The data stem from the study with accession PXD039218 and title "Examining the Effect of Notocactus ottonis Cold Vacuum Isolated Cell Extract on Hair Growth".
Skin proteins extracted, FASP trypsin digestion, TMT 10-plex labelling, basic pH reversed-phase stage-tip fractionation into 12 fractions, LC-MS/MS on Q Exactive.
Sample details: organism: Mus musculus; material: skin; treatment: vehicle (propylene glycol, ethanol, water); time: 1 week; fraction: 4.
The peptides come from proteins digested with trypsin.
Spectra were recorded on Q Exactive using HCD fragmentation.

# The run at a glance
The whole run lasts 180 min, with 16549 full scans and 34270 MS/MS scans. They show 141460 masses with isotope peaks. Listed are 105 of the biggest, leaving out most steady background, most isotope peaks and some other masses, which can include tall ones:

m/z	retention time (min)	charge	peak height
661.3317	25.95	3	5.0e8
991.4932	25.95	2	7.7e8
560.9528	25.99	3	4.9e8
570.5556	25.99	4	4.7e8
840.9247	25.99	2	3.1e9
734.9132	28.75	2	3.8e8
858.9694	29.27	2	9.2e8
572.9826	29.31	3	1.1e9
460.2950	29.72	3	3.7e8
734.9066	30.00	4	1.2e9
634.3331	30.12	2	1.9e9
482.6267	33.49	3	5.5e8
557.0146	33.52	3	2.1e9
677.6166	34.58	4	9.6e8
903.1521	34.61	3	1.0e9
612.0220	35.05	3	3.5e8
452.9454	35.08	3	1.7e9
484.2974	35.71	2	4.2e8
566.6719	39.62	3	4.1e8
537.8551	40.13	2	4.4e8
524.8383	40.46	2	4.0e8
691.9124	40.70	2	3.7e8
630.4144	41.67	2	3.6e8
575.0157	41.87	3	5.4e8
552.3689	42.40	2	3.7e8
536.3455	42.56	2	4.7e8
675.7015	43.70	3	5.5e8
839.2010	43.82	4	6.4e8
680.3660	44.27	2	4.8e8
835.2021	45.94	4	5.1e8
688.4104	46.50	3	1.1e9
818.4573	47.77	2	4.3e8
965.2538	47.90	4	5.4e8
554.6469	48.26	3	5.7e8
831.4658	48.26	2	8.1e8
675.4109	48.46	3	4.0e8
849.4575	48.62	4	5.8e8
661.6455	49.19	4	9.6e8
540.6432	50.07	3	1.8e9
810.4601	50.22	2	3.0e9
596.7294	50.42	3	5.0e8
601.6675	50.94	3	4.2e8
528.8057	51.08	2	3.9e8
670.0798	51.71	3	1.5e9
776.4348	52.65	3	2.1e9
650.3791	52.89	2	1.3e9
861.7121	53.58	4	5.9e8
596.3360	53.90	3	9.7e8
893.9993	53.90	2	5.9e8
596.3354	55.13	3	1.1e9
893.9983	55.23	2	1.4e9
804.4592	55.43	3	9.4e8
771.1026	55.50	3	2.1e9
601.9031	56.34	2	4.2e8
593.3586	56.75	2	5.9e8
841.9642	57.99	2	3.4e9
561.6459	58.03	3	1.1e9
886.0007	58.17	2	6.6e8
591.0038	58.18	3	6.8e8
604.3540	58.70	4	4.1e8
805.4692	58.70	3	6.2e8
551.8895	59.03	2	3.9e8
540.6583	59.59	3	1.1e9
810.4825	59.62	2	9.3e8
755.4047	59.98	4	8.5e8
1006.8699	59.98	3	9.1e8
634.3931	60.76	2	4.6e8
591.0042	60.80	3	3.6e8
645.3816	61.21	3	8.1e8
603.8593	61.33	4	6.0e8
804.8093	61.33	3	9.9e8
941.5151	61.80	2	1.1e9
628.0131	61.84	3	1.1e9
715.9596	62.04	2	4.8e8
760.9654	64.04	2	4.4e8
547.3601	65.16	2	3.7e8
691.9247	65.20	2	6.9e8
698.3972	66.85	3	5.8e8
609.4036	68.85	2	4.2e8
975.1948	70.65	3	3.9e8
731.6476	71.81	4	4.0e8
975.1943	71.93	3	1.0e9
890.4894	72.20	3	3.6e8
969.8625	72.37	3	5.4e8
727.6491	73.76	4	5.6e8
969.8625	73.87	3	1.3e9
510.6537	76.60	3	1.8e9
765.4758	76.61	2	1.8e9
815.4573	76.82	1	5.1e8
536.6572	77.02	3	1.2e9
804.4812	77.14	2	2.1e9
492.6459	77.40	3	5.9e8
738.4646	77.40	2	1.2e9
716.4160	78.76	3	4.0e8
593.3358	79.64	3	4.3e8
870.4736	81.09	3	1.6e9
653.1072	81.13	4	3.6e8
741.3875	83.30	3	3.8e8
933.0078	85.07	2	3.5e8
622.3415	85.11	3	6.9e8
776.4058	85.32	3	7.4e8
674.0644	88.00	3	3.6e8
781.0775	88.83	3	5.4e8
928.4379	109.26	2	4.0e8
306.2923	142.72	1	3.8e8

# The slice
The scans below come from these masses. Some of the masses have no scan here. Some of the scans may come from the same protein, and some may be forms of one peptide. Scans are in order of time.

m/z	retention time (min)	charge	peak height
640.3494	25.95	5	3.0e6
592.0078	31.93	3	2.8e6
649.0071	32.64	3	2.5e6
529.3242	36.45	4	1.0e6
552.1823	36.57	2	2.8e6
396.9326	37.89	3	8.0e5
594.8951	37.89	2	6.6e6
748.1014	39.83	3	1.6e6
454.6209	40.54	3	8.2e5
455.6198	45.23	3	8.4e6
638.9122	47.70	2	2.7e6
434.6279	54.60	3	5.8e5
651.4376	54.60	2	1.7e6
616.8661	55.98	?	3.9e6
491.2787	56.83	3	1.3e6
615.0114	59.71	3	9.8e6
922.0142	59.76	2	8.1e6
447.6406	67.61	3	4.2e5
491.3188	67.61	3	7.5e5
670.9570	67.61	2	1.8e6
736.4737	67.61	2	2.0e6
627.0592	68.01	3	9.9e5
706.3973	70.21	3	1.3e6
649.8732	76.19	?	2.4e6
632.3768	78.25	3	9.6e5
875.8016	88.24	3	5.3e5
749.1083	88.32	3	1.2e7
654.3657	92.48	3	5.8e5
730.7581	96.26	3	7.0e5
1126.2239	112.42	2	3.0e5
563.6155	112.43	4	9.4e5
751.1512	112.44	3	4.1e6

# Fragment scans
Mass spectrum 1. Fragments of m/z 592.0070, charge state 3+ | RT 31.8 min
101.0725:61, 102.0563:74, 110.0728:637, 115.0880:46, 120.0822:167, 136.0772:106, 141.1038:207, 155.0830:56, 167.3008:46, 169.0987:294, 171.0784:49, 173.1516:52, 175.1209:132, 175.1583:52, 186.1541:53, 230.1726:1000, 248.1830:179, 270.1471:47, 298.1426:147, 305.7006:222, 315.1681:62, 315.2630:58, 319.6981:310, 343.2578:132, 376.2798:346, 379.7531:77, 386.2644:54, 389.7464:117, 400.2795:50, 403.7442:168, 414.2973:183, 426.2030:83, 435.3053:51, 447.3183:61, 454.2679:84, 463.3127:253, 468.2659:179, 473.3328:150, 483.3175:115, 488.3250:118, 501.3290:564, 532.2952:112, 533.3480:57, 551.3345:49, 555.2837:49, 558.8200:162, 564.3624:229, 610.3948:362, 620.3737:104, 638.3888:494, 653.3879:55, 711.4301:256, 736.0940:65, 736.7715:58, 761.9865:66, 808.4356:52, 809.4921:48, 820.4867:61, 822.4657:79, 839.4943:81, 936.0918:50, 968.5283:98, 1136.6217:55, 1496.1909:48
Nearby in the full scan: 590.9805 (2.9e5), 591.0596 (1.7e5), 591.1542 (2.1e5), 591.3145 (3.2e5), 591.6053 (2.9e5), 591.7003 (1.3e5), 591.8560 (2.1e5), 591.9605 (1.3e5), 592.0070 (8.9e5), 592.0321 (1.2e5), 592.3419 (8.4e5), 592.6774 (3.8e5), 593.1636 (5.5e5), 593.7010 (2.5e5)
Potential peptides:
#1 [+229.1629]-IASHPAEQFTSK[+229.1629] (0.99)
Source protein: Collagen alpha-6(VI) chain (Col6a6, Q8C6K9, Mus musculus)
Annotated peaks: cleaved tag = 230.1726 | imm(H) = 110.0728 | b3 = 501.3290 | b4 = 638.3888 | a4 = 610.3948 | y1 = 376.2798 | b4 2+ = 319.6981 | int. PA = 169.0987 | y4 = 711.4301 | y2 = 463.3127 | y3 = 564.3624 | int. PA-CO = 141.1038 | b2 = 414.2973 | b7 2+ = 468.2659 | b6 2+ = 403.7442 | imm(F) = 120.0822 | a3 = 473.3328 | int. PAE = 298.1426 | b1 = 343.2578 | b3-H2O = 483.3175 | b8 2+ = 532.2952 | b4-H2O = 620.3737 | y6 = 968.5283 | int. PAEQ = 426.2030 | y5 = 839.4943 | y5-NH3 = 822.4657 | imm(E) = 102.0563 | imm(Q) = 101.0725 | a1 = 315.2630 | y8 = 1136.6217

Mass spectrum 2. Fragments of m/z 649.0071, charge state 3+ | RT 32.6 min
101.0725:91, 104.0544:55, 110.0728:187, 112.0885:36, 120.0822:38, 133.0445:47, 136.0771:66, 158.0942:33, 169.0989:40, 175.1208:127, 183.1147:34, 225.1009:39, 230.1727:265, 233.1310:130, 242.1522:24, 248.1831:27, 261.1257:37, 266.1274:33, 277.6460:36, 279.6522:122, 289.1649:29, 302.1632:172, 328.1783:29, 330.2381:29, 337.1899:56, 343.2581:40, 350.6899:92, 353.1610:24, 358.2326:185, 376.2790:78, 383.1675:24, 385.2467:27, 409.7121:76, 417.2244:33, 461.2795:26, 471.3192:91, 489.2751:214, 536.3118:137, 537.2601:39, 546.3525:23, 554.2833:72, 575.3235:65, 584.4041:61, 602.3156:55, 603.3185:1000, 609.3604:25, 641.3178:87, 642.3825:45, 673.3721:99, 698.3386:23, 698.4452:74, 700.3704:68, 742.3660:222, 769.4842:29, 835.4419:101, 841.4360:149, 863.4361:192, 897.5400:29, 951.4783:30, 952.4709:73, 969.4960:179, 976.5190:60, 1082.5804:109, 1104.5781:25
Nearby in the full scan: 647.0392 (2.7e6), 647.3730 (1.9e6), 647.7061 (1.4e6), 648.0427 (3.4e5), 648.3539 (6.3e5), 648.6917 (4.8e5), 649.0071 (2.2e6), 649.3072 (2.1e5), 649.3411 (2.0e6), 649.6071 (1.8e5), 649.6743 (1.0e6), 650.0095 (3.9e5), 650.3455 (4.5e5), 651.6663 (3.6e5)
Potential peptides:
#1 [+229.1629]-QMNPYIQVTSHQNR (0.99)
Source protein: Ubiquitin-like modifier-activating enzyme 1 (Uba1, Q02053, Mus musculus)
Annotated peaks: b3 = 603.3185 | cleaved tag = 230.1727 | y6 = 742.3660 | b2 = 489.2751 | b5 = 863.4361 | imm(H) = 110.0728 | b1 = 358.2326 | y8 = 969.4960 | y7 = 841.4360 | int. PY-CO = 233.1310 | y1 = 175.1208 | y9 = 1082.5804 | a5 = 835.4419 | imm(Q) = 101.0725 | y5 = 641.3178 | y8-NH3 = 952.4709 | y4 = 554.2833 | b4 = 700.3704 | imm(Y) = 136.0771 | a3 = 575.3235 | b6 = 976.5190 | imm(M) = 104.0544 | y4-NH3 = 537.2601 | int. SH = 225.1009 | int. PY = 261.1257 | imm(R-NH3) = 112.0885 | y4 2+ = 277.6460 | y3 = 417.2244 | int. HQ = 266.1274 | y1-NH3 = 158.0942 | y8-H2O = 951.4783 | a1 = 330.2381 | y2 = 289.1649 | a2 = 461.2795 | b7 = 1104.5781 | int. SHQ = 353.1610 | int. IQ = 242.1522

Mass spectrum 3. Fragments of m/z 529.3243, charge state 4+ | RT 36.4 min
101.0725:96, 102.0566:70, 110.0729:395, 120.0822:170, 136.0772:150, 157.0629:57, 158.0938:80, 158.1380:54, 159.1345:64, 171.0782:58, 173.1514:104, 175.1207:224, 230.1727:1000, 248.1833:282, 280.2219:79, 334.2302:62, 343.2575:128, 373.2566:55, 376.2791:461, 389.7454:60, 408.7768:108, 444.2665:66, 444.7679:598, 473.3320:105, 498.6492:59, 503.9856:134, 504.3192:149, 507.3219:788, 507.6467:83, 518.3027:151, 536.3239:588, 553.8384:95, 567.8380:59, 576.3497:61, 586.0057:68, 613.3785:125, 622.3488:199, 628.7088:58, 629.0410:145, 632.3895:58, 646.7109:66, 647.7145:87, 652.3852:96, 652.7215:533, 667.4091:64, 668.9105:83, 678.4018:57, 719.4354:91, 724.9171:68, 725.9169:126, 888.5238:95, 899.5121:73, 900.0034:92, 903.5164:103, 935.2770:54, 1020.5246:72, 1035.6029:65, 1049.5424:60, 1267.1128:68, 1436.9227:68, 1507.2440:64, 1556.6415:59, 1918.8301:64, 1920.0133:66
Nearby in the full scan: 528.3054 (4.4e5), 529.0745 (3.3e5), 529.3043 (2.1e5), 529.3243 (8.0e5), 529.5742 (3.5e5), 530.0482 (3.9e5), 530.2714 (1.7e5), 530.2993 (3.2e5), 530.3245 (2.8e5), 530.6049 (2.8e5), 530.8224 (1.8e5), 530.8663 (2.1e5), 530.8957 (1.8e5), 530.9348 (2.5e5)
Potential peptides:
#1 [+229.1629]-K[+229.1629]GEDFVK[+229.1629]N[+0.9840]MK[+229.1629] at M+1 (0.90)
Source protein: Malate dehydrogenase, mitochondrial (Mdh2, P08249, Mus musculus)
Annotated peaks: cleaved tag = 230.1727 | y2 = 507.3219 | b4 2+ = 444.7679 | b8 3+ = 536.3239 | y1 = 376.2791 | y3 = 622.3488 | imm(F) = 120.0822 | b5 2+ = 518.3027 | y6 2+ = 613.3785 | b4 = 888.5238 | int. DFVK[+229.1629] = 719.4354 | imm(E) = 102.0566 | b5 = 1035.6029 | b6 2+ = 567.8380

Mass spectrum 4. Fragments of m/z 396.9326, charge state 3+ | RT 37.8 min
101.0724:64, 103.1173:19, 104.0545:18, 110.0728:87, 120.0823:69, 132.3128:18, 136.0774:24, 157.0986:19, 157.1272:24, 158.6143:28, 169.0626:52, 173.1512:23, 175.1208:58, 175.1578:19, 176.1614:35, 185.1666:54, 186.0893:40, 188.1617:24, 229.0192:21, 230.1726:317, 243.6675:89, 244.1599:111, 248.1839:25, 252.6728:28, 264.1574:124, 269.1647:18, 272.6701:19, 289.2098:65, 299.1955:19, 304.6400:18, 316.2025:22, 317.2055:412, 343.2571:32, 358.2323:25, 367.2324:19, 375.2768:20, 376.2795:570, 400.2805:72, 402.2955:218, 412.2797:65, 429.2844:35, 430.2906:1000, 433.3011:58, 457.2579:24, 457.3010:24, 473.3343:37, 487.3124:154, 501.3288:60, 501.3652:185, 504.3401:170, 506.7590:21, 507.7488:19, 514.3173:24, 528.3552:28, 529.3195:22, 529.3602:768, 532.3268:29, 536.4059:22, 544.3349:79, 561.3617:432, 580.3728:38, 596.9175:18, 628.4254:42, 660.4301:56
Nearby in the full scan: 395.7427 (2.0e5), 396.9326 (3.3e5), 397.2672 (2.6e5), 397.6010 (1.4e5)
Potential peptides:
#1 [+229.1629]-SLVVGQK[+229.1629] (0.99)
Source protein: Protein-glutamine gamma-glutamyltransferase 2 (Tgm2, P21981, Mus musculus)
Annotated peaks: b2 = 430.2906 | b3 = 529.3602 | y1 = 376.2795 | y3 = 561.3617 | b1 = 317.2055 | cleaved tag = 230.1726 | a2 = 402.2955 | a3 = 501.3652 | y2 = 504.3401 | y2-NH3 = 487.3124 | y2-NH3 2+ = 244.1599 | y3-NH3 = 544.3349 | a1 = 289.2098 | b2-H2O = 412.2797 | imm(Q) = 101.0724 | y4 = 660.4301 | b4 = 628.4254 | int. GQ = 186.0893 | y2 2+ = 252.6728 | y3-NH3 2+ = 272.6701 | int. VG = 157.0986

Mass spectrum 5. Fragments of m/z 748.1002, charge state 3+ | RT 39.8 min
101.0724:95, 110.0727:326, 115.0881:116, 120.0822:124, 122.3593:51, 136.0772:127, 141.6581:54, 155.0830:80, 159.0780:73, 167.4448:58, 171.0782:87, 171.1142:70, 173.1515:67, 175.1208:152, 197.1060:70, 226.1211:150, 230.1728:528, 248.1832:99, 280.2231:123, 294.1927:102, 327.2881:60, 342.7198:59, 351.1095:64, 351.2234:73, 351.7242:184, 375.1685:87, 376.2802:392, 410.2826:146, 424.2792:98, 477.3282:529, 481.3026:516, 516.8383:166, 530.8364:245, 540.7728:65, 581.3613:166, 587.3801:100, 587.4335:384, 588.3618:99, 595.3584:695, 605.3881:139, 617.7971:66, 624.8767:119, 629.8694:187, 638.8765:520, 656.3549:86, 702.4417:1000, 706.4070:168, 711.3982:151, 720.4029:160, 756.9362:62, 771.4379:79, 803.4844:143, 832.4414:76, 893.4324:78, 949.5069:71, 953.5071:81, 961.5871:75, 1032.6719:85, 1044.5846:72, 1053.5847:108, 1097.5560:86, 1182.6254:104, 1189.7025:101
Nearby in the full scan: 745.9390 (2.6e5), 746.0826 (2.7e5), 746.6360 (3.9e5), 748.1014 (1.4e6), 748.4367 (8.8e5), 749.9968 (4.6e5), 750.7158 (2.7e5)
Potential peptides:
#1 [+229.1629]-K[+229.1629]PYNVESYTPQTK[+229.1629] (0.99)
Source protein: Complement component C8 beta chain (C8b, Q8BH35, Mus musculus)
Annotated peaks: y4 = 702.4417 | b6 2+ = 595.3584 | y2 = 477.3282 | cleaved tag = 230.1728 | b7 2+ = 638.8765 | b4 2+ = 481.3026 | y1 = 376.2802 | b1 = 587.4335 | b5 2+ = 530.8364 | b7-H2O 2+ = 629.8694 | y4 2+ = 351.7242 | b8 2+ = 720.4029 | b8-H2O 2+ = 711.3982 | int. PQ = 226.1211 | y5 = 803.4844 | y3 = 605.3881 | imm(Y) = 136.0772 | y7 = 1053.5847 | y8 = 1182.6254 | y3-H2O 2+ = 294.1927 | b6 = 1189.7025 | y3-H2O = 587.3801 | y3-NH3 = 588.3618 | b3 2+ = 424.2792 | imm(Q) = 101.0724 | int. PYN = 375.1685 | b4 = 961.5871 | y4-H2O 2+ = 342.7198

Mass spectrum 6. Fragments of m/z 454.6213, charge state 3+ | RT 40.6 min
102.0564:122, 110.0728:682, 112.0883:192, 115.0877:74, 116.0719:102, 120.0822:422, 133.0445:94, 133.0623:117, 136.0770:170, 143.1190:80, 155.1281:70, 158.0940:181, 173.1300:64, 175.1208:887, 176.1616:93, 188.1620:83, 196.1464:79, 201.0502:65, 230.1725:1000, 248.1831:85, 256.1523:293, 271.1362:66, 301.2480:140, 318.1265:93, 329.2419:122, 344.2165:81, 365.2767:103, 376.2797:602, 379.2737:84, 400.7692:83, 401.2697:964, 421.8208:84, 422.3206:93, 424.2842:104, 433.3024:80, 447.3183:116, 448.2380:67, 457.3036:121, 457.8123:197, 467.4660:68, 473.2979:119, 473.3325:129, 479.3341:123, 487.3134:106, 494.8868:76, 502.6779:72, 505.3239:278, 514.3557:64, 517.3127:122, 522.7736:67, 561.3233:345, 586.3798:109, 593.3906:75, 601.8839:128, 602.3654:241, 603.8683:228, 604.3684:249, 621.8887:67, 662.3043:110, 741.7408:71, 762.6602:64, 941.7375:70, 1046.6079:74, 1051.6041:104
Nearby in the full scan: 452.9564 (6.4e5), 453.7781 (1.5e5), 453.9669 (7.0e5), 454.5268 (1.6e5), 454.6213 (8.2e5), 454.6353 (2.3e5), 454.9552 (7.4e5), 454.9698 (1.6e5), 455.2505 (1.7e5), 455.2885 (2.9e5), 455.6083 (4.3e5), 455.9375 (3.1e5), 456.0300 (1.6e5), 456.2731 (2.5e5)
Potential peptides:
#1 [+229.1629]-VK[+229.1629]DILC[+57.0215]R (0.98)
Source protein: Protein FAM98B (Fam98b, Q80VD1, Mus musculus)
Annotated peaks: cleaved tag = 230.1725 | b3 2+ = 401.2697 | y1 = 175.1208 | y4 = 561.3233 | b4 2+ = 457.8123 | imm(R-NH3) = 112.0883 | y1-NH3 = 158.0940 | a1 = 301.2480 | y6 2+ = 517.3127 | b1 = 329.2419 | int. K[+229.1629]DI = 586.3798 | imm(C(cam)) = 133.0445 | y2-NH3 = 318.1265 | y3 = 448.2380 | b5 2+ = 514.3557

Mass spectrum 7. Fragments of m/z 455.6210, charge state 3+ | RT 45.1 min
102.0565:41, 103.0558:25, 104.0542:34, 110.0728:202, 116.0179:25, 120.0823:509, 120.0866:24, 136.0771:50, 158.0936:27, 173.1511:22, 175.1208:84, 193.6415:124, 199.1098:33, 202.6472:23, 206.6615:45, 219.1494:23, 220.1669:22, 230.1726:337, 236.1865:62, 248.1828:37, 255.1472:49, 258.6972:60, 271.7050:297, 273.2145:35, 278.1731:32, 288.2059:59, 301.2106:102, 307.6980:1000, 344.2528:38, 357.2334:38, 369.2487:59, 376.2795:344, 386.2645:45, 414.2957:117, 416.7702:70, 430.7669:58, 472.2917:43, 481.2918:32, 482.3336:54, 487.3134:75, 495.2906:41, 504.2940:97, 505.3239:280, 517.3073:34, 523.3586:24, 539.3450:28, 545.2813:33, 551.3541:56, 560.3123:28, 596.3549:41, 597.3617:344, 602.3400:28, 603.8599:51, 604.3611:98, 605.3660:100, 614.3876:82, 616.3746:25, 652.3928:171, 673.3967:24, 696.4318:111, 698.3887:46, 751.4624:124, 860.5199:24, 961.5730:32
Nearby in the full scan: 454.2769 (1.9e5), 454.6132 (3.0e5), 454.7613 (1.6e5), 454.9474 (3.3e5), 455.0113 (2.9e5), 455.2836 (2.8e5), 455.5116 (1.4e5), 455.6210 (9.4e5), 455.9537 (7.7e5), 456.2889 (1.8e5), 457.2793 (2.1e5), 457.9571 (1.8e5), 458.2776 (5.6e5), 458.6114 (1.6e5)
Potential peptides:
#1 [+229.1629]-RLDVFEK[+229.1629] (0.98)
Source protein: 26S proteasome non-ATPase regulatory subunit 1 (Psmd1, Q3TXS7, Mus musculus)
Annotated peaks: b3 2+ = 307.6980 | imm(F) = 120.0823 | y1 = 376.2795 | b3-NH3 = 597.3617 | cleaved tag = 230.1726 | y2 = 505.3239 | y3 = 652.3928 | b1 2+ = 193.6415 | y4 = 751.4624 | b4-NH3 = 696.4318 | b3 = 614.3876 | y2-H2O = 487.3134 | b5 2+ = 430.7669 | b2-NH3 = 482.3336 | b6 2+ = 495.2906 | imm(E) = 102.0565 | b4 2+ = 357.2334 | y6-H2O = 961.5730 | b5 = 860.5199

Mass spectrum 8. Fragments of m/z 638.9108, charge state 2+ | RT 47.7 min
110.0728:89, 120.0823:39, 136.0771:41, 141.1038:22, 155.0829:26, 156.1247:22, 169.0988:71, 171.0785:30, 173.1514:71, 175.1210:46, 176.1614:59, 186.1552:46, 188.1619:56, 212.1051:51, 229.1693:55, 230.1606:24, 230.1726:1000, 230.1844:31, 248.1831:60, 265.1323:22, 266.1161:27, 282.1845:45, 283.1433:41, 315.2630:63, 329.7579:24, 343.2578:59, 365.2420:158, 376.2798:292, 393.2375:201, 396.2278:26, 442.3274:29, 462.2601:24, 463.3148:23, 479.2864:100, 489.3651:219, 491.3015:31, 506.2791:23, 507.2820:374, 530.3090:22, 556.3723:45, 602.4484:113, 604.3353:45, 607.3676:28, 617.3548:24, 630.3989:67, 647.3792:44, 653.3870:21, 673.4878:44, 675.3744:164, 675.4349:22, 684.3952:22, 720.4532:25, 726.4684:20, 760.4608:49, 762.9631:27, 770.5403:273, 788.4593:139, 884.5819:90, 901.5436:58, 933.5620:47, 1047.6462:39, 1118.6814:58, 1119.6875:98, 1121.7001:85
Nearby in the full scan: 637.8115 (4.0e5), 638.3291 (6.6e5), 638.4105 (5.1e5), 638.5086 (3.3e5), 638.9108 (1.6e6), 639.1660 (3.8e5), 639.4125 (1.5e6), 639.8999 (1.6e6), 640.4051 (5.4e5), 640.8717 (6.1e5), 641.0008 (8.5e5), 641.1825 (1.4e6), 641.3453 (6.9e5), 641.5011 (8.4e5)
Potential peptides:
#1 [+229.1629]-YNPAIIK[+229.1629] (0.99)
Source protein: Complement component C8 beta chain (C8b, Q8BH35, Mus musculus)
Annotated peaks: cleaved tag = 230.1726 | b2 = 507.2820 | y1 = 376.2798 | y5 = 770.5403 | y2 = 489.3651 | b1 = 393.2375 | b4 = 675.3744 | a1 = 365.2420 | b5 = 788.4593 | y3 = 602.4484 | a2 = 479.2864 | y6 = 884.5819 | int. PA = 169.0988 | p-NH3 2+ = 630.3989 | b6 = 901.5436 | int. NP = 212.1051 | a5 = 760.4608 | b3 = 604.3353 | int. PAI = 282.1845 | a4 = 647.3792 | y4 = 673.4878 | imm(Y) = 136.0771 | int. NPA = 283.1433 | int. NPAI = 396.2278 | int. PA-CO = 141.1038

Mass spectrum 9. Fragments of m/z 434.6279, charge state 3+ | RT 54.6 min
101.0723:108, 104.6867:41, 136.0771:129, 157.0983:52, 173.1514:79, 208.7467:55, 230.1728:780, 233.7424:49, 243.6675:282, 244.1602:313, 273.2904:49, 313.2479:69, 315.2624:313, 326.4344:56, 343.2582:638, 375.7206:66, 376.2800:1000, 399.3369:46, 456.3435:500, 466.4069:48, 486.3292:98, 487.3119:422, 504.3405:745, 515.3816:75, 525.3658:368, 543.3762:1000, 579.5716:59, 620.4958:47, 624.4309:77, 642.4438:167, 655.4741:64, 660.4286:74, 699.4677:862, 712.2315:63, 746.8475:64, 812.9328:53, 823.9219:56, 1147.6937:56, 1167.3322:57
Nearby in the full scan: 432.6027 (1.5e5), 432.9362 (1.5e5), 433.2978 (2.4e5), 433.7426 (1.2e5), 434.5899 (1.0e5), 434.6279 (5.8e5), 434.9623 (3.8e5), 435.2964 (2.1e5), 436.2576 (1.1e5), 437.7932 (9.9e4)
Potential peptides:
#1 [+229.1629]-IISVGVQK[+229.1629] (0.99)
Source protein: Collagen alpha-6(VI) chain (Col6a6, Q8C6K9, Mus musculus) (or a close relative)
Annotated peaks: y1 = 376.2800 | b3 = 543.3762 | b5 = 699.4677 | cleaved tag = 230.1728 | y2 = 504.3405 | b1 = 343.2582 | b2 = 456.3435 | y2-NH3 = 487.3119 | b3-H2O = 525.3658 | y2-NH3 2+ = 244.1602 | a1 = 315.2624 | b4 = 642.4438 | imm(Q) = 101.0723 | y2-H2O = 486.3292 | b4-H2O = 624.4309 | a3 = 515.3816 | y4 = 660.4286 | int. VG = 157.0983

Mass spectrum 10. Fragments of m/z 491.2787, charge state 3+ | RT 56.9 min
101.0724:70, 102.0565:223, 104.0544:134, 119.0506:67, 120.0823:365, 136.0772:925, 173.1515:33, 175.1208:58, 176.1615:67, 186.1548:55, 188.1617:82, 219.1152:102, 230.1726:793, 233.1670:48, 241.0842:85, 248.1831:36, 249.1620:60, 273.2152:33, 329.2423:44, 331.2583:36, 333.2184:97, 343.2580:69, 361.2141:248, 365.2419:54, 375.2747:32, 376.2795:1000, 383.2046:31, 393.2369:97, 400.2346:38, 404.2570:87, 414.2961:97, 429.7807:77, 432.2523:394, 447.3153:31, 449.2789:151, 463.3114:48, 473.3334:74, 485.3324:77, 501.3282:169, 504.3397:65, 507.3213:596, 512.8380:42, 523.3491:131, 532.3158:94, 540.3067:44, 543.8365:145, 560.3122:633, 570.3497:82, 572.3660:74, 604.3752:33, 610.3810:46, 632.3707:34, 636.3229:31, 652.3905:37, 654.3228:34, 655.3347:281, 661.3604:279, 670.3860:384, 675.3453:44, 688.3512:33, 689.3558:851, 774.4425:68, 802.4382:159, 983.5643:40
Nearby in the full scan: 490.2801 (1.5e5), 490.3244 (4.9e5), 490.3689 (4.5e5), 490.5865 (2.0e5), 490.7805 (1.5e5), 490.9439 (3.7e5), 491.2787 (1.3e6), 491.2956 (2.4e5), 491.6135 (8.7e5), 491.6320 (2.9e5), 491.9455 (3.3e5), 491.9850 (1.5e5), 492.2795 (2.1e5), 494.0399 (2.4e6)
Potential peptides:
#1 [+229.1629]-MAQELYMK[+229.1629] (0.99)
Source protein: Eukaryotic translation initiation factor 3 subunit B (Eif3b, Q8JZQ9, Mus musculus)
Annotated peaks: y1 = 376.2795 | imm(Y) = 136.0772 | b4 = 689.3558 | cleaved tag = 230.1726 | b3 = 560.3122 | y2 = 507.3213 | b2 = 432.2523 | y3 = 670.3860 | a4 = 661.3604 | b1 = 361.2141 | imm(E) = 102.0565 | b5 = 802.4382 | imm(M) = 104.0544 | a1 = 333.2184 | a3 = 532.3158 | a2 = 404.2570 | imm(Q) = 101.0724 | a5 = 774.4425

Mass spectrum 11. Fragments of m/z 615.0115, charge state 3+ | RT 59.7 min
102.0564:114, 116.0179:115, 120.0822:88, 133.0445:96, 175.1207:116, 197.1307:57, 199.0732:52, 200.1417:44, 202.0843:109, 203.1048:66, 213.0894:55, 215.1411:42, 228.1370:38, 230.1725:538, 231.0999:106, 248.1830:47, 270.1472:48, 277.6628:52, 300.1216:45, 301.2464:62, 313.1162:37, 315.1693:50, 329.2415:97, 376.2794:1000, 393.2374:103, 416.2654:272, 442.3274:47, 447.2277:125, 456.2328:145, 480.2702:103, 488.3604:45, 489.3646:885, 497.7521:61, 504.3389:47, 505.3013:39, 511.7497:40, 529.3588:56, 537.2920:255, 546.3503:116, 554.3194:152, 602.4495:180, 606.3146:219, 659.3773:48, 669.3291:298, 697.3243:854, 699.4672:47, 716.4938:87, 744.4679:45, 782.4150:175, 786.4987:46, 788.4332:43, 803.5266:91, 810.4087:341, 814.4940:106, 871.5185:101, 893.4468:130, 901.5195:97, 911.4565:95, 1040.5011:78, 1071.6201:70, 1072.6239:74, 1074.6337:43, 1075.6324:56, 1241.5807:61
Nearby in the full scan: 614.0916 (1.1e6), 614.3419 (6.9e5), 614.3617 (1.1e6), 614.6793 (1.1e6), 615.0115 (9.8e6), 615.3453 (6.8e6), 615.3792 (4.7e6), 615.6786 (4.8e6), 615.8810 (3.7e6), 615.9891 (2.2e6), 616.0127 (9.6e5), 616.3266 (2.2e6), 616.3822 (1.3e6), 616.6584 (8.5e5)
Potential peptides:
#1 [+229.1629]-YSGC[+57.0215]LTESNLIK[+229.1629] (0.99)
Source protein: Protein-glutamine gamma-glutamyltransferase 2 (Tgm2, P21981, Mus musculus)
Annotated peaks: y1 = 376.2794 | y2 = 489.3646 | b4 = 697.3243 | cleaved tag = 230.1725 | b5 = 810.4087 | a4 = 669.3291 | b3 = 537.2920 | y3 = 602.4495 | a5 = 782.4150 | b6-H2O = 893.4468 | imm(E) = 102.0564 | int. SN = 202.0843 | int. TE = 231.0999 | b2 = 480.2702 | b1 = 393.2374 | imm(C(cam)) = 133.0445 | b6 = 911.4565 | y5 = 803.5266 | y4 = 716.4938 | b7 = 1040.5011 | int. TE-CO = 203.1048 | b9 = 1241.5807 | int. LT-H2O = 197.1307 | int. TE-H2O = 213.0894 | int. SNL = 315.1693 | y4-NH3 = 699.4672 | y5-NH3 = 786.4987 | int. NL-CO = 200.1417 | int. LT = 215.1411 | int. NL = 228.1370
Apparently also in the isolation window: [+229.1629]-VLSIGDGIAR (2+), giving y1 = 175.1207 | y4 = 416.2654 | b2 = 442.3274 | b3 = 529.3588 | y8 = 788.4332 | b6 = 814.4940 | b7 = 871.5185 | y9 = 901.5195

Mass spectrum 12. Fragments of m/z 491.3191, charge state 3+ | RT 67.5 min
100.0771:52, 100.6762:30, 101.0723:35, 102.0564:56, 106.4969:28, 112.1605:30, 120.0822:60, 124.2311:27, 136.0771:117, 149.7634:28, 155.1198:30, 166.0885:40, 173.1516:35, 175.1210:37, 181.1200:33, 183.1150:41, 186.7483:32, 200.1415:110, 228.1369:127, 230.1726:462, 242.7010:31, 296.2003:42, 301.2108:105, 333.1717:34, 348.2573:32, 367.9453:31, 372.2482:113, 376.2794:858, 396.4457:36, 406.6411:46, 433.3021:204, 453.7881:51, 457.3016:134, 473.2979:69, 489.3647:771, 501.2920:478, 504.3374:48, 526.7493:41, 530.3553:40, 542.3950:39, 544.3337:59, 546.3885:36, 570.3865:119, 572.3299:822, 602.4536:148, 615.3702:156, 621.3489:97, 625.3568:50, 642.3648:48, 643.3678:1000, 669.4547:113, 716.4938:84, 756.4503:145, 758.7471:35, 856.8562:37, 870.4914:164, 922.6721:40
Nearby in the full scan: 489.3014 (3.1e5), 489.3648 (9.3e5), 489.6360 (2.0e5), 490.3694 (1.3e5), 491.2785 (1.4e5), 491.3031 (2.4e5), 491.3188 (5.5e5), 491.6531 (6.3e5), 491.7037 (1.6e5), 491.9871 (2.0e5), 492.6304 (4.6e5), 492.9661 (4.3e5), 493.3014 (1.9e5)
Potential peptides:
#1 [+229.1629]-AAEAAINILK[+229.1629] (0.99)
Source protein: Interferon-inducible double-stranded RNA-dependent protein kinase activator A (Prkra, Q9WTX2, Mus musculus)
Annotated peaks: b5 = 643.3678 | y1 = 376.2794 | b4 = 572.3299 | y2 = 489.3647 | b3 = 501.2920 | cleaved tag = 230.1726 | b7 = 870.4914 | a5 = 615.3702 | y3 = 602.4536 | b6 = 756.4503 | int. IN = 228.1369 | b2 = 372.2482 | int. IN-CO = 200.1415 | b1 = 301.2108 | y4 = 716.4938 | a3 = 473.2979 | a4 = 544.3337 | imm(E) = 102.0564 | b5-H2O = 625.3568

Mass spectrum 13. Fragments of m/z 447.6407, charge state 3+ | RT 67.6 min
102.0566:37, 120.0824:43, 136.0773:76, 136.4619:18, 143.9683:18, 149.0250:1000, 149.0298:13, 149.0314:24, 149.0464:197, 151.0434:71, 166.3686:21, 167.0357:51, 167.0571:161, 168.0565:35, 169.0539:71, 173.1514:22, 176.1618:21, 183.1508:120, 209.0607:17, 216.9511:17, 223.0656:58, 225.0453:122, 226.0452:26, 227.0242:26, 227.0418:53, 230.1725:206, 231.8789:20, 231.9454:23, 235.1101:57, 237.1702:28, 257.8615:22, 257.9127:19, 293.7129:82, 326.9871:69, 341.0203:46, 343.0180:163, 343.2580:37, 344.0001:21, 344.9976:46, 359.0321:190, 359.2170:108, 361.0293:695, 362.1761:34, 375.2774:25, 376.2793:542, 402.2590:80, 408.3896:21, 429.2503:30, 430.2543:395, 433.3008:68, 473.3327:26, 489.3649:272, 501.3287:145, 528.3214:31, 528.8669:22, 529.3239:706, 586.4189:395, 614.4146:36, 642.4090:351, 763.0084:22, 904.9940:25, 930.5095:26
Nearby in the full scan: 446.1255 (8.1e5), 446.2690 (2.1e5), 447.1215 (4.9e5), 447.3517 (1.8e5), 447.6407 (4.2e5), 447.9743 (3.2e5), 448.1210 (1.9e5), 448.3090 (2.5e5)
Potential peptides:
#1 [+229.1629]-EAVILPIK[+229.1629] (0.99)
Source protein: Vacuolar protein sorting-associated protein 4B (Vps4b, P46467, Mus musculus) (or a close relative)
Annotated peaks: b3 = 529.3239 | y1 = 376.2793 | b2 = 430.2543 | y3 = 586.4189 | b4 = 642.4090 | y2 = 489.3649 | cleaved tag = 230.1725 | a3 = 501.3287 | b1 = 359.2170 | y3 2+ = 293.7129 | a2 = 402.2590 | imm(E) = 102.0566 | a4 = 614.4146

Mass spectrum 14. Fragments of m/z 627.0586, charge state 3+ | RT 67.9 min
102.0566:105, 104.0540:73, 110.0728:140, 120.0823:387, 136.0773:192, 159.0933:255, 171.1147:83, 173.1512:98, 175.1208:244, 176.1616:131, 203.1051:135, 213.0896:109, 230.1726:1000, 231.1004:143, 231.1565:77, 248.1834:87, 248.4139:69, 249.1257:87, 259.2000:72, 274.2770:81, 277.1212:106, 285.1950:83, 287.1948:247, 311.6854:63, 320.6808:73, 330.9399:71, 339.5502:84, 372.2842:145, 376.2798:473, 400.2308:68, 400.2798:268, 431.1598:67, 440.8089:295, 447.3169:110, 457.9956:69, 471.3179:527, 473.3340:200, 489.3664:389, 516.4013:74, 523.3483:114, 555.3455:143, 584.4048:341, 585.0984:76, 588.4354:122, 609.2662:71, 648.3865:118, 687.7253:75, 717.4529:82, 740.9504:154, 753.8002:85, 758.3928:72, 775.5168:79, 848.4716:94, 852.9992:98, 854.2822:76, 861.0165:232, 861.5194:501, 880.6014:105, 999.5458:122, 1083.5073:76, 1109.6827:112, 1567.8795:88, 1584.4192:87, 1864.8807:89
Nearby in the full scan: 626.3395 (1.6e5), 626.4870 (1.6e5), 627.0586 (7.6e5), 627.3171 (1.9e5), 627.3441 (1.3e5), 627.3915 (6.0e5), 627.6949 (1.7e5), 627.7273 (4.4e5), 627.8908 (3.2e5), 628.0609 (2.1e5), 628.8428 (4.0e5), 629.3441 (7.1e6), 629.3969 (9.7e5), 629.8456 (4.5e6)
Potential peptides:
#1 [+229.1629]-GIALWGGDK[+229.1629]FK[+229.1629] (0.99)
Source protein: Eukaryotic translation initiation factor 3 subunit B (Eif3b, Q8JZQ9, Mus musculus)
Annotated peaks: cleaved tag = 230.1726 | b3 = 471.3179 | y1 = 376.2798 | imm(F) = 120.0823 | b4 = 584.4048 | y3 2+ = 440.8089 | b2 = 400.2798 | imm(W) = 159.0933 | b1 = 287.1948 | a2 = 372.2842 | y6 2+ = 555.3455 | y7 2+ = 648.3865 | y2 = 523.3483 | y6 = 1109.6827 | a1 = 259.2000

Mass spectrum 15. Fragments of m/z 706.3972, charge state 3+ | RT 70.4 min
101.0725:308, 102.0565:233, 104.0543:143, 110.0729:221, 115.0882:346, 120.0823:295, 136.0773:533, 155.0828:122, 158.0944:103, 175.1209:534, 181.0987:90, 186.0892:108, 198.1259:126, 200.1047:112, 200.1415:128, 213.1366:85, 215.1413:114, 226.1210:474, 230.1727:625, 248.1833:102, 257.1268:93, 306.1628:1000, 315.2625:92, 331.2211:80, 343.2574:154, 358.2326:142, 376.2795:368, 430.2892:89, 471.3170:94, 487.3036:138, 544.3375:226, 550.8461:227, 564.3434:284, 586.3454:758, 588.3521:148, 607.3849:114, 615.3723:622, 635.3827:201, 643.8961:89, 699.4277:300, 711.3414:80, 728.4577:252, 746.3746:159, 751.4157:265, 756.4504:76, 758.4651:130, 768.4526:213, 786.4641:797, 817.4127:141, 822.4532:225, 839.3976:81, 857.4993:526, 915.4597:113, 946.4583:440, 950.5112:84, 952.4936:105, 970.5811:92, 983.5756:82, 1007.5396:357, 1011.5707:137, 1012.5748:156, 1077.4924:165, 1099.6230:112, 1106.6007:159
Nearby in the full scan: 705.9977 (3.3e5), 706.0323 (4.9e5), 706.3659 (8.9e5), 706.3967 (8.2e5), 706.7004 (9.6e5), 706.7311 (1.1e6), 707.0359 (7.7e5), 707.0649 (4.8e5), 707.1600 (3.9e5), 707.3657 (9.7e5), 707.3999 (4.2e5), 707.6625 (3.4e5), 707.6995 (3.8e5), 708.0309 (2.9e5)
Potential peptides:
#1 [+229.1629]-IQDLSPQVGQAYTGAALR (0.99)
Source protein: Collagen alpha-6(VI) chain (Col6a6, Q8C6K9, Mus musculus)
Annotated peaks: b5 = 786.4641 | b3 = 586.3454 | cleaved tag = 230.1727 | y1 = 175.1209 | imm(Y) = 136.0773 | y10 = 1007.5396 | imm(Q) = 101.0725 | b4 = 699.4277 | y7 = 751.4157 | y8 = 822.4532 | b5-H2O = 768.4526 | y11 = 1106.6007 | b7 M+1 = 1012.5748 | b1 = 343.2574 | y6 = 588.3521 | y5 = 487.3036 | b7 = 1011.5707 | a5 = 758.4651 | int. GAA = 200.1047 | y1-NH3 = 158.0944 | b2 = 471.3170 | int. GQA = 257.1268 | a1 = 315.2625 | y9 = 950.5112 | a7 = 983.5756
Apparently also in the isolation window: [+229.1629]-QMQEAEMIYQAGMK[+229.1629] (3+), giving y1 = 376.2795 | y3 = 564.3434 | y4 = 635.3827 | b4 = 746.3746 | b5 = 817.4127 | b6 = 946.4583

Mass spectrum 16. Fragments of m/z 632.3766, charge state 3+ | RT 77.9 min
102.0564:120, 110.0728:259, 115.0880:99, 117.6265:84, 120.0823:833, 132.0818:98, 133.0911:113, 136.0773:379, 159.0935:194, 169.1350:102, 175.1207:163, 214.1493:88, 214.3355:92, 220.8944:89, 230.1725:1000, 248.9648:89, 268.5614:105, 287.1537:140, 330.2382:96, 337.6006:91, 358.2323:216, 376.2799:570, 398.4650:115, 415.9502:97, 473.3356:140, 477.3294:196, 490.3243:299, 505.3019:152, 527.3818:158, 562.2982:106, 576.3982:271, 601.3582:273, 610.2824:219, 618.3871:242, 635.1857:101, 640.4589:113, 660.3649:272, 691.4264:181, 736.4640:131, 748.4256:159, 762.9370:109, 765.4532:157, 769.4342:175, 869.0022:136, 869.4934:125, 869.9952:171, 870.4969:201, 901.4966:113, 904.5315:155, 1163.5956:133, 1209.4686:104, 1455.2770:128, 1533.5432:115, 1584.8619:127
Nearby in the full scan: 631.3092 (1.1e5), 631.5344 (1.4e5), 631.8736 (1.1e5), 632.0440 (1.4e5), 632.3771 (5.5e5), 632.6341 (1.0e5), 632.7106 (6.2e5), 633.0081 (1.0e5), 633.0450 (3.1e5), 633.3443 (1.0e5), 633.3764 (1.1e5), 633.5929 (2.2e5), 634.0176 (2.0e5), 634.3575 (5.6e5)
Potential peptides:
#1 [+229.1629]-QFLFRPWDVTK[+229.1629] (0.99)
Source protein: Ubiquitin-like modifier-activating enzyme 1 (Uba1, Q02053, Mus musculus)
Annotated peaks: cleaved tag = 230.1725 | imm(F) = 120.0823 | y1 = 376.2799 | b3-NH3 = 601.3582 | b8 2+ = 660.3649 | y3 = 576.3982 | b3 = 618.3871 | b1 = 358.2323 | y2 = 477.3294 | imm(W) = 159.0935 | y4 = 691.4264 | b4-NH3 = 748.4256 | b4 = 765.4532 | b5-NH3 = 904.5315 | b2 = 505.3019 | a1 = 330.2382

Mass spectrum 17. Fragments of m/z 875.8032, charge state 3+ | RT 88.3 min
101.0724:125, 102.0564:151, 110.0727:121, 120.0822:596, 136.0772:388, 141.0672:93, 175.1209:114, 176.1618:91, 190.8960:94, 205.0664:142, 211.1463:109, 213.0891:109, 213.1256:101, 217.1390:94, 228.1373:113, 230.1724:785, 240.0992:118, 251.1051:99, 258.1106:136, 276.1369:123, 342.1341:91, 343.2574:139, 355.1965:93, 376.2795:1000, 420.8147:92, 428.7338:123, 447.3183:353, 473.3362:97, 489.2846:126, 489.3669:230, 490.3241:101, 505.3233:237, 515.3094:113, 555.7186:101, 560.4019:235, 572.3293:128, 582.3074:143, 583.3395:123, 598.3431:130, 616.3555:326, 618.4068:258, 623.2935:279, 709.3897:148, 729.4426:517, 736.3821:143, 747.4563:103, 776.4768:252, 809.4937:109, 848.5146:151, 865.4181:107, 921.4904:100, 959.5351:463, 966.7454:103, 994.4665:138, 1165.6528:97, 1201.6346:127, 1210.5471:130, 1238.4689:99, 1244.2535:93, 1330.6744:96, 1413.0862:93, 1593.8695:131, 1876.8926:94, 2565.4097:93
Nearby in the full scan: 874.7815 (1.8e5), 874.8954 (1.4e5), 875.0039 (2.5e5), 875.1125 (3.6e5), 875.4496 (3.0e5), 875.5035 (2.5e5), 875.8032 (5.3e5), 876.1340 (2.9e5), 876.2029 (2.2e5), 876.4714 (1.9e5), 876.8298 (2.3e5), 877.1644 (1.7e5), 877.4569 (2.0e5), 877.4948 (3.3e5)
Potential peptides:
#1 [+229.1629]-EGVTIFTM[+15.9949]GIEGANPDELEK[+229.1629] at M+1 (0.99)
Source protein: Collagen alpha-6(VI) chain (Col6a6, Q8C6K9, Mus musculus)
Annotated peaks: y1 = 376.2795 | cleaved tag = 230.1724 | imm(F) = 120.0822 | b5 = 729.4426 | y6 = 959.5351 | b4 = 616.3555 | y3 = 618.4068 | y2 = 505.3233 | imm(E) = 102.0564 | int. EGA = 258.1106 | b4-H2O = 598.3431 | y9 = 1201.6346 | int. EGA-H2O = 240.0992 | b3 = 515.3094 | y4 = 747.4563 | y10 = 1330.6744 | int. PDE = 342.1341

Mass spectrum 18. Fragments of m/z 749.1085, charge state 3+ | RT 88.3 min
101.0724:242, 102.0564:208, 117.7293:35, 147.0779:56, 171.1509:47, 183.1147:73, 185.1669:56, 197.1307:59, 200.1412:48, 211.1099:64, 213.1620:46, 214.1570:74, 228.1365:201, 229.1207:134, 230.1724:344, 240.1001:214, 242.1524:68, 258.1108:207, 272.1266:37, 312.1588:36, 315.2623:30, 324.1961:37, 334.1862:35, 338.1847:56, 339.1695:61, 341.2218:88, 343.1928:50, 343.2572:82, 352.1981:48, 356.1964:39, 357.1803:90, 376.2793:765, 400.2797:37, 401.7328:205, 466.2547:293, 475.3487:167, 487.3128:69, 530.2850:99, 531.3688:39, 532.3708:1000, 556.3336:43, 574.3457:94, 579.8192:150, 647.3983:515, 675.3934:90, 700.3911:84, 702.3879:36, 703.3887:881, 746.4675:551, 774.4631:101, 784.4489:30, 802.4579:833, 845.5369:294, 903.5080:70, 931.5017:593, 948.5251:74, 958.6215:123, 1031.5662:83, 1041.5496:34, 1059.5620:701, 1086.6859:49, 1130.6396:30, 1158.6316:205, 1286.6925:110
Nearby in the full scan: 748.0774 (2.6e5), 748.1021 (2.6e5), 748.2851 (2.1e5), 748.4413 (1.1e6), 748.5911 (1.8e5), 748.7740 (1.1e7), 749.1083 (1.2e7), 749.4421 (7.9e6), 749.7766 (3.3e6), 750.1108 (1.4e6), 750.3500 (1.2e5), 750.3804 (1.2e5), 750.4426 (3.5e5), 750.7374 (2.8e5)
Potential peptides:
#1 [+229.1629]-QRLEMDRQLTLQQK[+229.1629] (0.40)
Source protein: Kinesin-like protein KIF7 (Kif7, B7ZNG0, Mus musculus), if the peptide is right
Annotated peaks: y1 = 376.2793 | cleaved tag = 230.1724 | imm(Q) = 101.0724 | imm(E) = 102.0564 | b7 = 1158.6316 | b7 2+ = 579.8192 | b8 = 1286.6925 | b9 2+ = 700.3911 | y2-NH3 = 487.3128 | a7 = 1130.6396

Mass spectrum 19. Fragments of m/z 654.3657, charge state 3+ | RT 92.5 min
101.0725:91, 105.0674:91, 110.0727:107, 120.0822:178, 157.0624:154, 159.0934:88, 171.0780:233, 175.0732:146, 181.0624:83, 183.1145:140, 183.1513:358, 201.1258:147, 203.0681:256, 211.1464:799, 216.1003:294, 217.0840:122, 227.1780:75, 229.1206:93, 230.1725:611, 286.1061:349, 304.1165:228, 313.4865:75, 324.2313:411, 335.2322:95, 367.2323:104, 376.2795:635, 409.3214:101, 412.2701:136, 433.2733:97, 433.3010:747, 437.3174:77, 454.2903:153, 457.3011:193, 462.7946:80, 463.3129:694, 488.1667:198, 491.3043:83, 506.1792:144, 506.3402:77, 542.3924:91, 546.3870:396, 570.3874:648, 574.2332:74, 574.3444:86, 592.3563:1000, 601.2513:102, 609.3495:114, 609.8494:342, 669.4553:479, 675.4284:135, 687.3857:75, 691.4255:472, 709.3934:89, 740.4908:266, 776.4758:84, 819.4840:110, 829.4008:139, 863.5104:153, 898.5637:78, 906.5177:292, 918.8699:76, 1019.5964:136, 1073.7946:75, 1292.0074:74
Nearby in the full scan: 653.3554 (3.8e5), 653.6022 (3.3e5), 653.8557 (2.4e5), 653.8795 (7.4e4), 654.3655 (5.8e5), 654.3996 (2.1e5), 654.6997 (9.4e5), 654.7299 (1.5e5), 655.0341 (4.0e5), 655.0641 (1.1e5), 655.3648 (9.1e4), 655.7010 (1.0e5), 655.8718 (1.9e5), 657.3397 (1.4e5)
Potential peptides:
#1 SDTSDIPLLLSQVESK[+229.1629] (0.99)
Source protein: Protein FAM98B (Fam98b, Q80VD1, Mus musculus)
Annotated peaks: y3 = 592.3563 | y2 = 463.3129 | y1 = 376.2795 | cleaved tag = 230.1725 | y4 = 691.4255 | int. IPL = 324.2313 | b3-H2O = 286.1061 | y6 = 906.5177 | b2 = 203.0681 | b3 = 304.1165 | b5-H2O = 488.1667 | a2 = 175.0732 | b5 = 506.1792 | b8 = 829.4008 | y7 = 1019.5964 | y5 = 819.4840 | b6-H2O = 601.2513 | imm(Q) = 101.0725 | y3-H2O = 574.3444 | int. IPLL = 437.3174

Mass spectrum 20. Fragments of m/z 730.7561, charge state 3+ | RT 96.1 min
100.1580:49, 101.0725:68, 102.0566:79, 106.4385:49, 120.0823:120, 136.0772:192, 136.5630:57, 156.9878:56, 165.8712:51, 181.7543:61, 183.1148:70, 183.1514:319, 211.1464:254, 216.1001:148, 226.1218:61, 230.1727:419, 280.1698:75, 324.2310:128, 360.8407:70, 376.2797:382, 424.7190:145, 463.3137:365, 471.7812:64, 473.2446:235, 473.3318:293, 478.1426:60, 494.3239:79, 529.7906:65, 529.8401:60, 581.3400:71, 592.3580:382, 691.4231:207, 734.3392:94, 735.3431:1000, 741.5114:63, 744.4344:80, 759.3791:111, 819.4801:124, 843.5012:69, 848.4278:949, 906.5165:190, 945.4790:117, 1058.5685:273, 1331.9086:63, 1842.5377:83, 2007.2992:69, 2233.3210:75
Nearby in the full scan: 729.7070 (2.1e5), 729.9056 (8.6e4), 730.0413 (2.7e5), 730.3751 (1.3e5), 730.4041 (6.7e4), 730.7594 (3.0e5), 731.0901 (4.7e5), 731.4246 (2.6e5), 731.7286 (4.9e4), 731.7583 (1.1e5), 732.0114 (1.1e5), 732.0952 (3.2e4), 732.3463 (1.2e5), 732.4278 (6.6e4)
Compared with scan 19, this peptide measures about 229.17 Da heavier. Recurring here: that scan's y1, y2, y3, y4, y5 and y6. Moved by the same mass: scan 19's b5 to 735.3431, b8 to 1058.5685.
Potential peptides:
#1 [+229.1629]-SDTSDIPLLLSQVESK[+229.1629] (0.99)
Source protein: Protein FAM98B (Fam98b, Q80VD1, Mus musculus)
Annotated peaks: b5 = 735.3431 | b6 = 848.4278 | cleaved tag = 230.1727 | y1 = 376.2797 | y3 = 592.3580 | y2 = 463.3137 | int. IP-CO = 183.1514 | b8 = 1058.5685 | int. IP = 211.1464 | y4 = 691.4231 | y6 = 906.5165 | int. SQ = 216.1001 | int. IPL = 324.2310 | y5 = 819.4801 | b7 = 945.4790 | imm(E) = 102.0566 | imm(Q) = 101.0725

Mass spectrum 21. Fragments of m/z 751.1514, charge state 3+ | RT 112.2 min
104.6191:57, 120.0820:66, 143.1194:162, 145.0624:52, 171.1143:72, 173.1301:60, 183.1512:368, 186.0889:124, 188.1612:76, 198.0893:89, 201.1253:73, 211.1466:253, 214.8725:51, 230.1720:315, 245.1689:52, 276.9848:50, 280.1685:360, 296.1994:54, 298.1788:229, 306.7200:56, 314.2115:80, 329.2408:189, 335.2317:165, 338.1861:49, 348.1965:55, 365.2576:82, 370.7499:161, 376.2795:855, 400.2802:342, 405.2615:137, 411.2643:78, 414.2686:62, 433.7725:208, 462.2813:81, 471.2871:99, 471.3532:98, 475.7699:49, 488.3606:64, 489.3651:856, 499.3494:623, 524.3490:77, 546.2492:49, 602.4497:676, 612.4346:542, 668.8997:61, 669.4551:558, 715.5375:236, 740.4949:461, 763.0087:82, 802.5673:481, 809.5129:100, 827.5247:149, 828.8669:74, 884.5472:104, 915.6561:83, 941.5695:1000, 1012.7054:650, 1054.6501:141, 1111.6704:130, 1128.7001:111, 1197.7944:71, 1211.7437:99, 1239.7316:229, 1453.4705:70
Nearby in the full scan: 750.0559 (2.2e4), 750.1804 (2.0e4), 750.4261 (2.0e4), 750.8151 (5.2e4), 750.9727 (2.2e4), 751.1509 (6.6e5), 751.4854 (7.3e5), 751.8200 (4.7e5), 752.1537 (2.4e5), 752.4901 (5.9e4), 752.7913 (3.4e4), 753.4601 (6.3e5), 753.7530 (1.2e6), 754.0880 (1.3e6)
Potential peptides:
#1 [+229.1629]-VAVLGASGGIGQPLSLLLK[+229.1629] (0.99)
Source protein: Malate dehydrogenase, mitochondrial (Mdh2, P08249, Mus musculus)
Annotated peaks: b9 = 941.5695 | y2 = 489.3651 | y1 = 376.2795 | y3 = 602.4497 | y7 = 1012.7054 | b3 = 499.3494 | b5 = 669.4551 | b4 = 612.4346 | y5 = 802.5673 | b6 = 740.4949 | int. PL-CO = 183.1512 | int. PLS-H2O = 280.1685 | b2 = 400.2802 | cleaved tag = 230.1720 | int. PL = 211.1466 | y4 = 715.5375 | int. PLS = 298.1788 | b12 = 1239.7316 | b1 = 329.2408 | int. AV-CO = 143.1194 | b7 = 827.5247 | b10 = 1054.6501 | b11 = 1111.6704 | int. GQ = 186.0889 | b8 = 884.5472 | b7-H2O = 809.5129 | a12 = 1211.7437 | a3 = 471.3532 | y6 = 915.6561 | int. LSL = 314.2115 | int. PLSL = 411.2643 | int. PLSLL = 524.3490 | int. LS = 201.1253 | int. AV = 171.1143 | y9 = 1197.7944 | int. LS-CO = 173.1301 | int. LSL-H2O = 296.1994 | int. SG = 145.0624

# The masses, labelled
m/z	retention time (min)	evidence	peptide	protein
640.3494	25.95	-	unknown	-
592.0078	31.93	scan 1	[+229.1629]-IASHPAEQFTSK[+229.1629]	Col6a6
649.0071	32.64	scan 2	[+229.1629]-QMNPYIQVTSHQNR	Uba1
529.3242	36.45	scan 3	[+229.1629]-K[+229.1629]GEDFVK[+229.1629]N[+0.9840]MK[+229.1629] at M+1	Mdh2
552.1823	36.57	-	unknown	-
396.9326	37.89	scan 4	[+229.1629]-SLVVGQK[+229.1629]	Tgm2
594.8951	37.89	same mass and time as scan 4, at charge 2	[+229.1629]-SLVVGQK[+229.1629]	Tgm2
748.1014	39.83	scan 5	[+229.1629]-K[+229.1629]PYNVESYTPQTK[+229.1629]	C8b
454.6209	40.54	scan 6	[+229.1629]-VK[+229.1629]DILC[+57.0215]R	Fam98b
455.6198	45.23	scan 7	[+229.1629]-RLDVFEK[+229.1629]	Psmd1
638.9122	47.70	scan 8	[+229.1629]-YNPAIIK[+229.1629]	C8b
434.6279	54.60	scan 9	[+229.1629]-IISVGVQK[+229.1629]	Col6a6 (or a close relative)
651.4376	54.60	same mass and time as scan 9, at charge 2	[+229.1629]-IISVGVQK[+229.1629]	Col6a6 (or a close relative)
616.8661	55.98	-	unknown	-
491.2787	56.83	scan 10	[+229.1629]-MAQELYMK[+229.1629]	Eif3b
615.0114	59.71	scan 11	[+229.1629]-YSGC[+57.0215]LTESNLIK[+229.1629]	Tgm2
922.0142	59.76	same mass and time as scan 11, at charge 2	[+229.1629]-YSGC[+57.0215]LTESNLIK[+229.1629]	Tgm2
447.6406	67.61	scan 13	[+229.1629]-EAVILPIK[+229.1629]	Vps4b (or a close relative)
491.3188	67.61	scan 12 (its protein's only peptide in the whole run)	[+229.1629]-AAEAAINILK[+229.1629]	Prkra (rests on one peptide)
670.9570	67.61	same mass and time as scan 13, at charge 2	[+229.1629]-EAVILPIK[+229.1629]	Vps4b (or a close relative)
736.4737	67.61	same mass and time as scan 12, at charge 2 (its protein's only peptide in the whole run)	[+229.1629]-AAEAAINILK[+229.1629]	Prkra (rests on one peptide)
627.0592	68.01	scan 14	[+229.1629]-GIALWGGDK[+229.1629]FK[+229.1629]	Eif3b
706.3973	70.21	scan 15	[+229.1629]-IQDLSPQVGQAYTGAALR	Col6a6
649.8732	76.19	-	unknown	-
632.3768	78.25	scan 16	[+229.1629]-QFLFRPWDVTK[+229.1629]	Uba1
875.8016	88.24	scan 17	[+229.1629]-EGVTIFTM[+15.9949]GIEGANPDELEK[+229.1629] at M+1	Col6a6
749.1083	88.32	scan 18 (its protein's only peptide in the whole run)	[+229.1629]-QRLEMDRQLTLQQK[+229.1629] (only a guess)	Kif7, if the peptide is right (rests on one peptide)
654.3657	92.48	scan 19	SDTSDIPLLLSQVESK[+229.1629]	Fam98b
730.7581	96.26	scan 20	[+229.1629]-SDTSDIPLLLSQVESK[+229.1629]	Fam98b
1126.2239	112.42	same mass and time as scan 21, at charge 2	[+229.1629]-VAVLGASGGIGQPLSLLLK[+229.1629]	Mdh2
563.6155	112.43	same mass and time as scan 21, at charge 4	[+229.1629]-VAVLGASGGIGQPLSLLLK[+229.1629]	Mdh2
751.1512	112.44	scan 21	[+229.1629]-VAVLGASGGIGQPLSLLLK[+229.1629]	Mdh2

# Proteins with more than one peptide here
- Scans 1, 9, 15 and 17: 4 peptides of Collagen alpha-6(VI) chain (Col6a6, Q8C6K9, Mus musculus). These scans cover residues 160-167, 295-312 and 357-388 of its 2265 residues. 1 of the peptides could also come from a close relative.
- Scans 2 and 16: 2 peptides of Ubiquitin-like modifier-activating enzyme 1 (Uba1, Q02053, Mus musculus). These scans cover residues 516-526 and 538-551 of its 1058 residues.
- Scans 3 and 21: 2 peptides of Malate dehydrogenase, mitochondrial (Mdh2, P08249, Mus musculus). These scans cover residues 27-45 and 329-338 of its 338 residues.
- Scans 4 and 11: 2 peptides of Protein-glutamine gamma-glutamyltransferase 2 (Tgm2, P21981, Mus musculus). These scans cover residues 419-425 and 550-561 of its 686 residues.
- Scans 5 and 8: 2 peptides of Complement component C8 beta chain (C8b, Q8BH35, Mus musculus). These scans cover residues 211-223 and 457-463 of its 589 residues.
- Scans 6, 19 and 20: 2 peptides of Protein FAM98B (Fam98b, Q80VD1, Mus musculus). These scans cover residues 162-184 of its 429 residues.
- Scans 10 and 14: 2 peptides of Eukaryotic translation initiation factor 3 subunit B (Eif3b, Q8JZQ9, Mus musculus). These scans cover residues 345-355 and 752-759 of its 803 residues.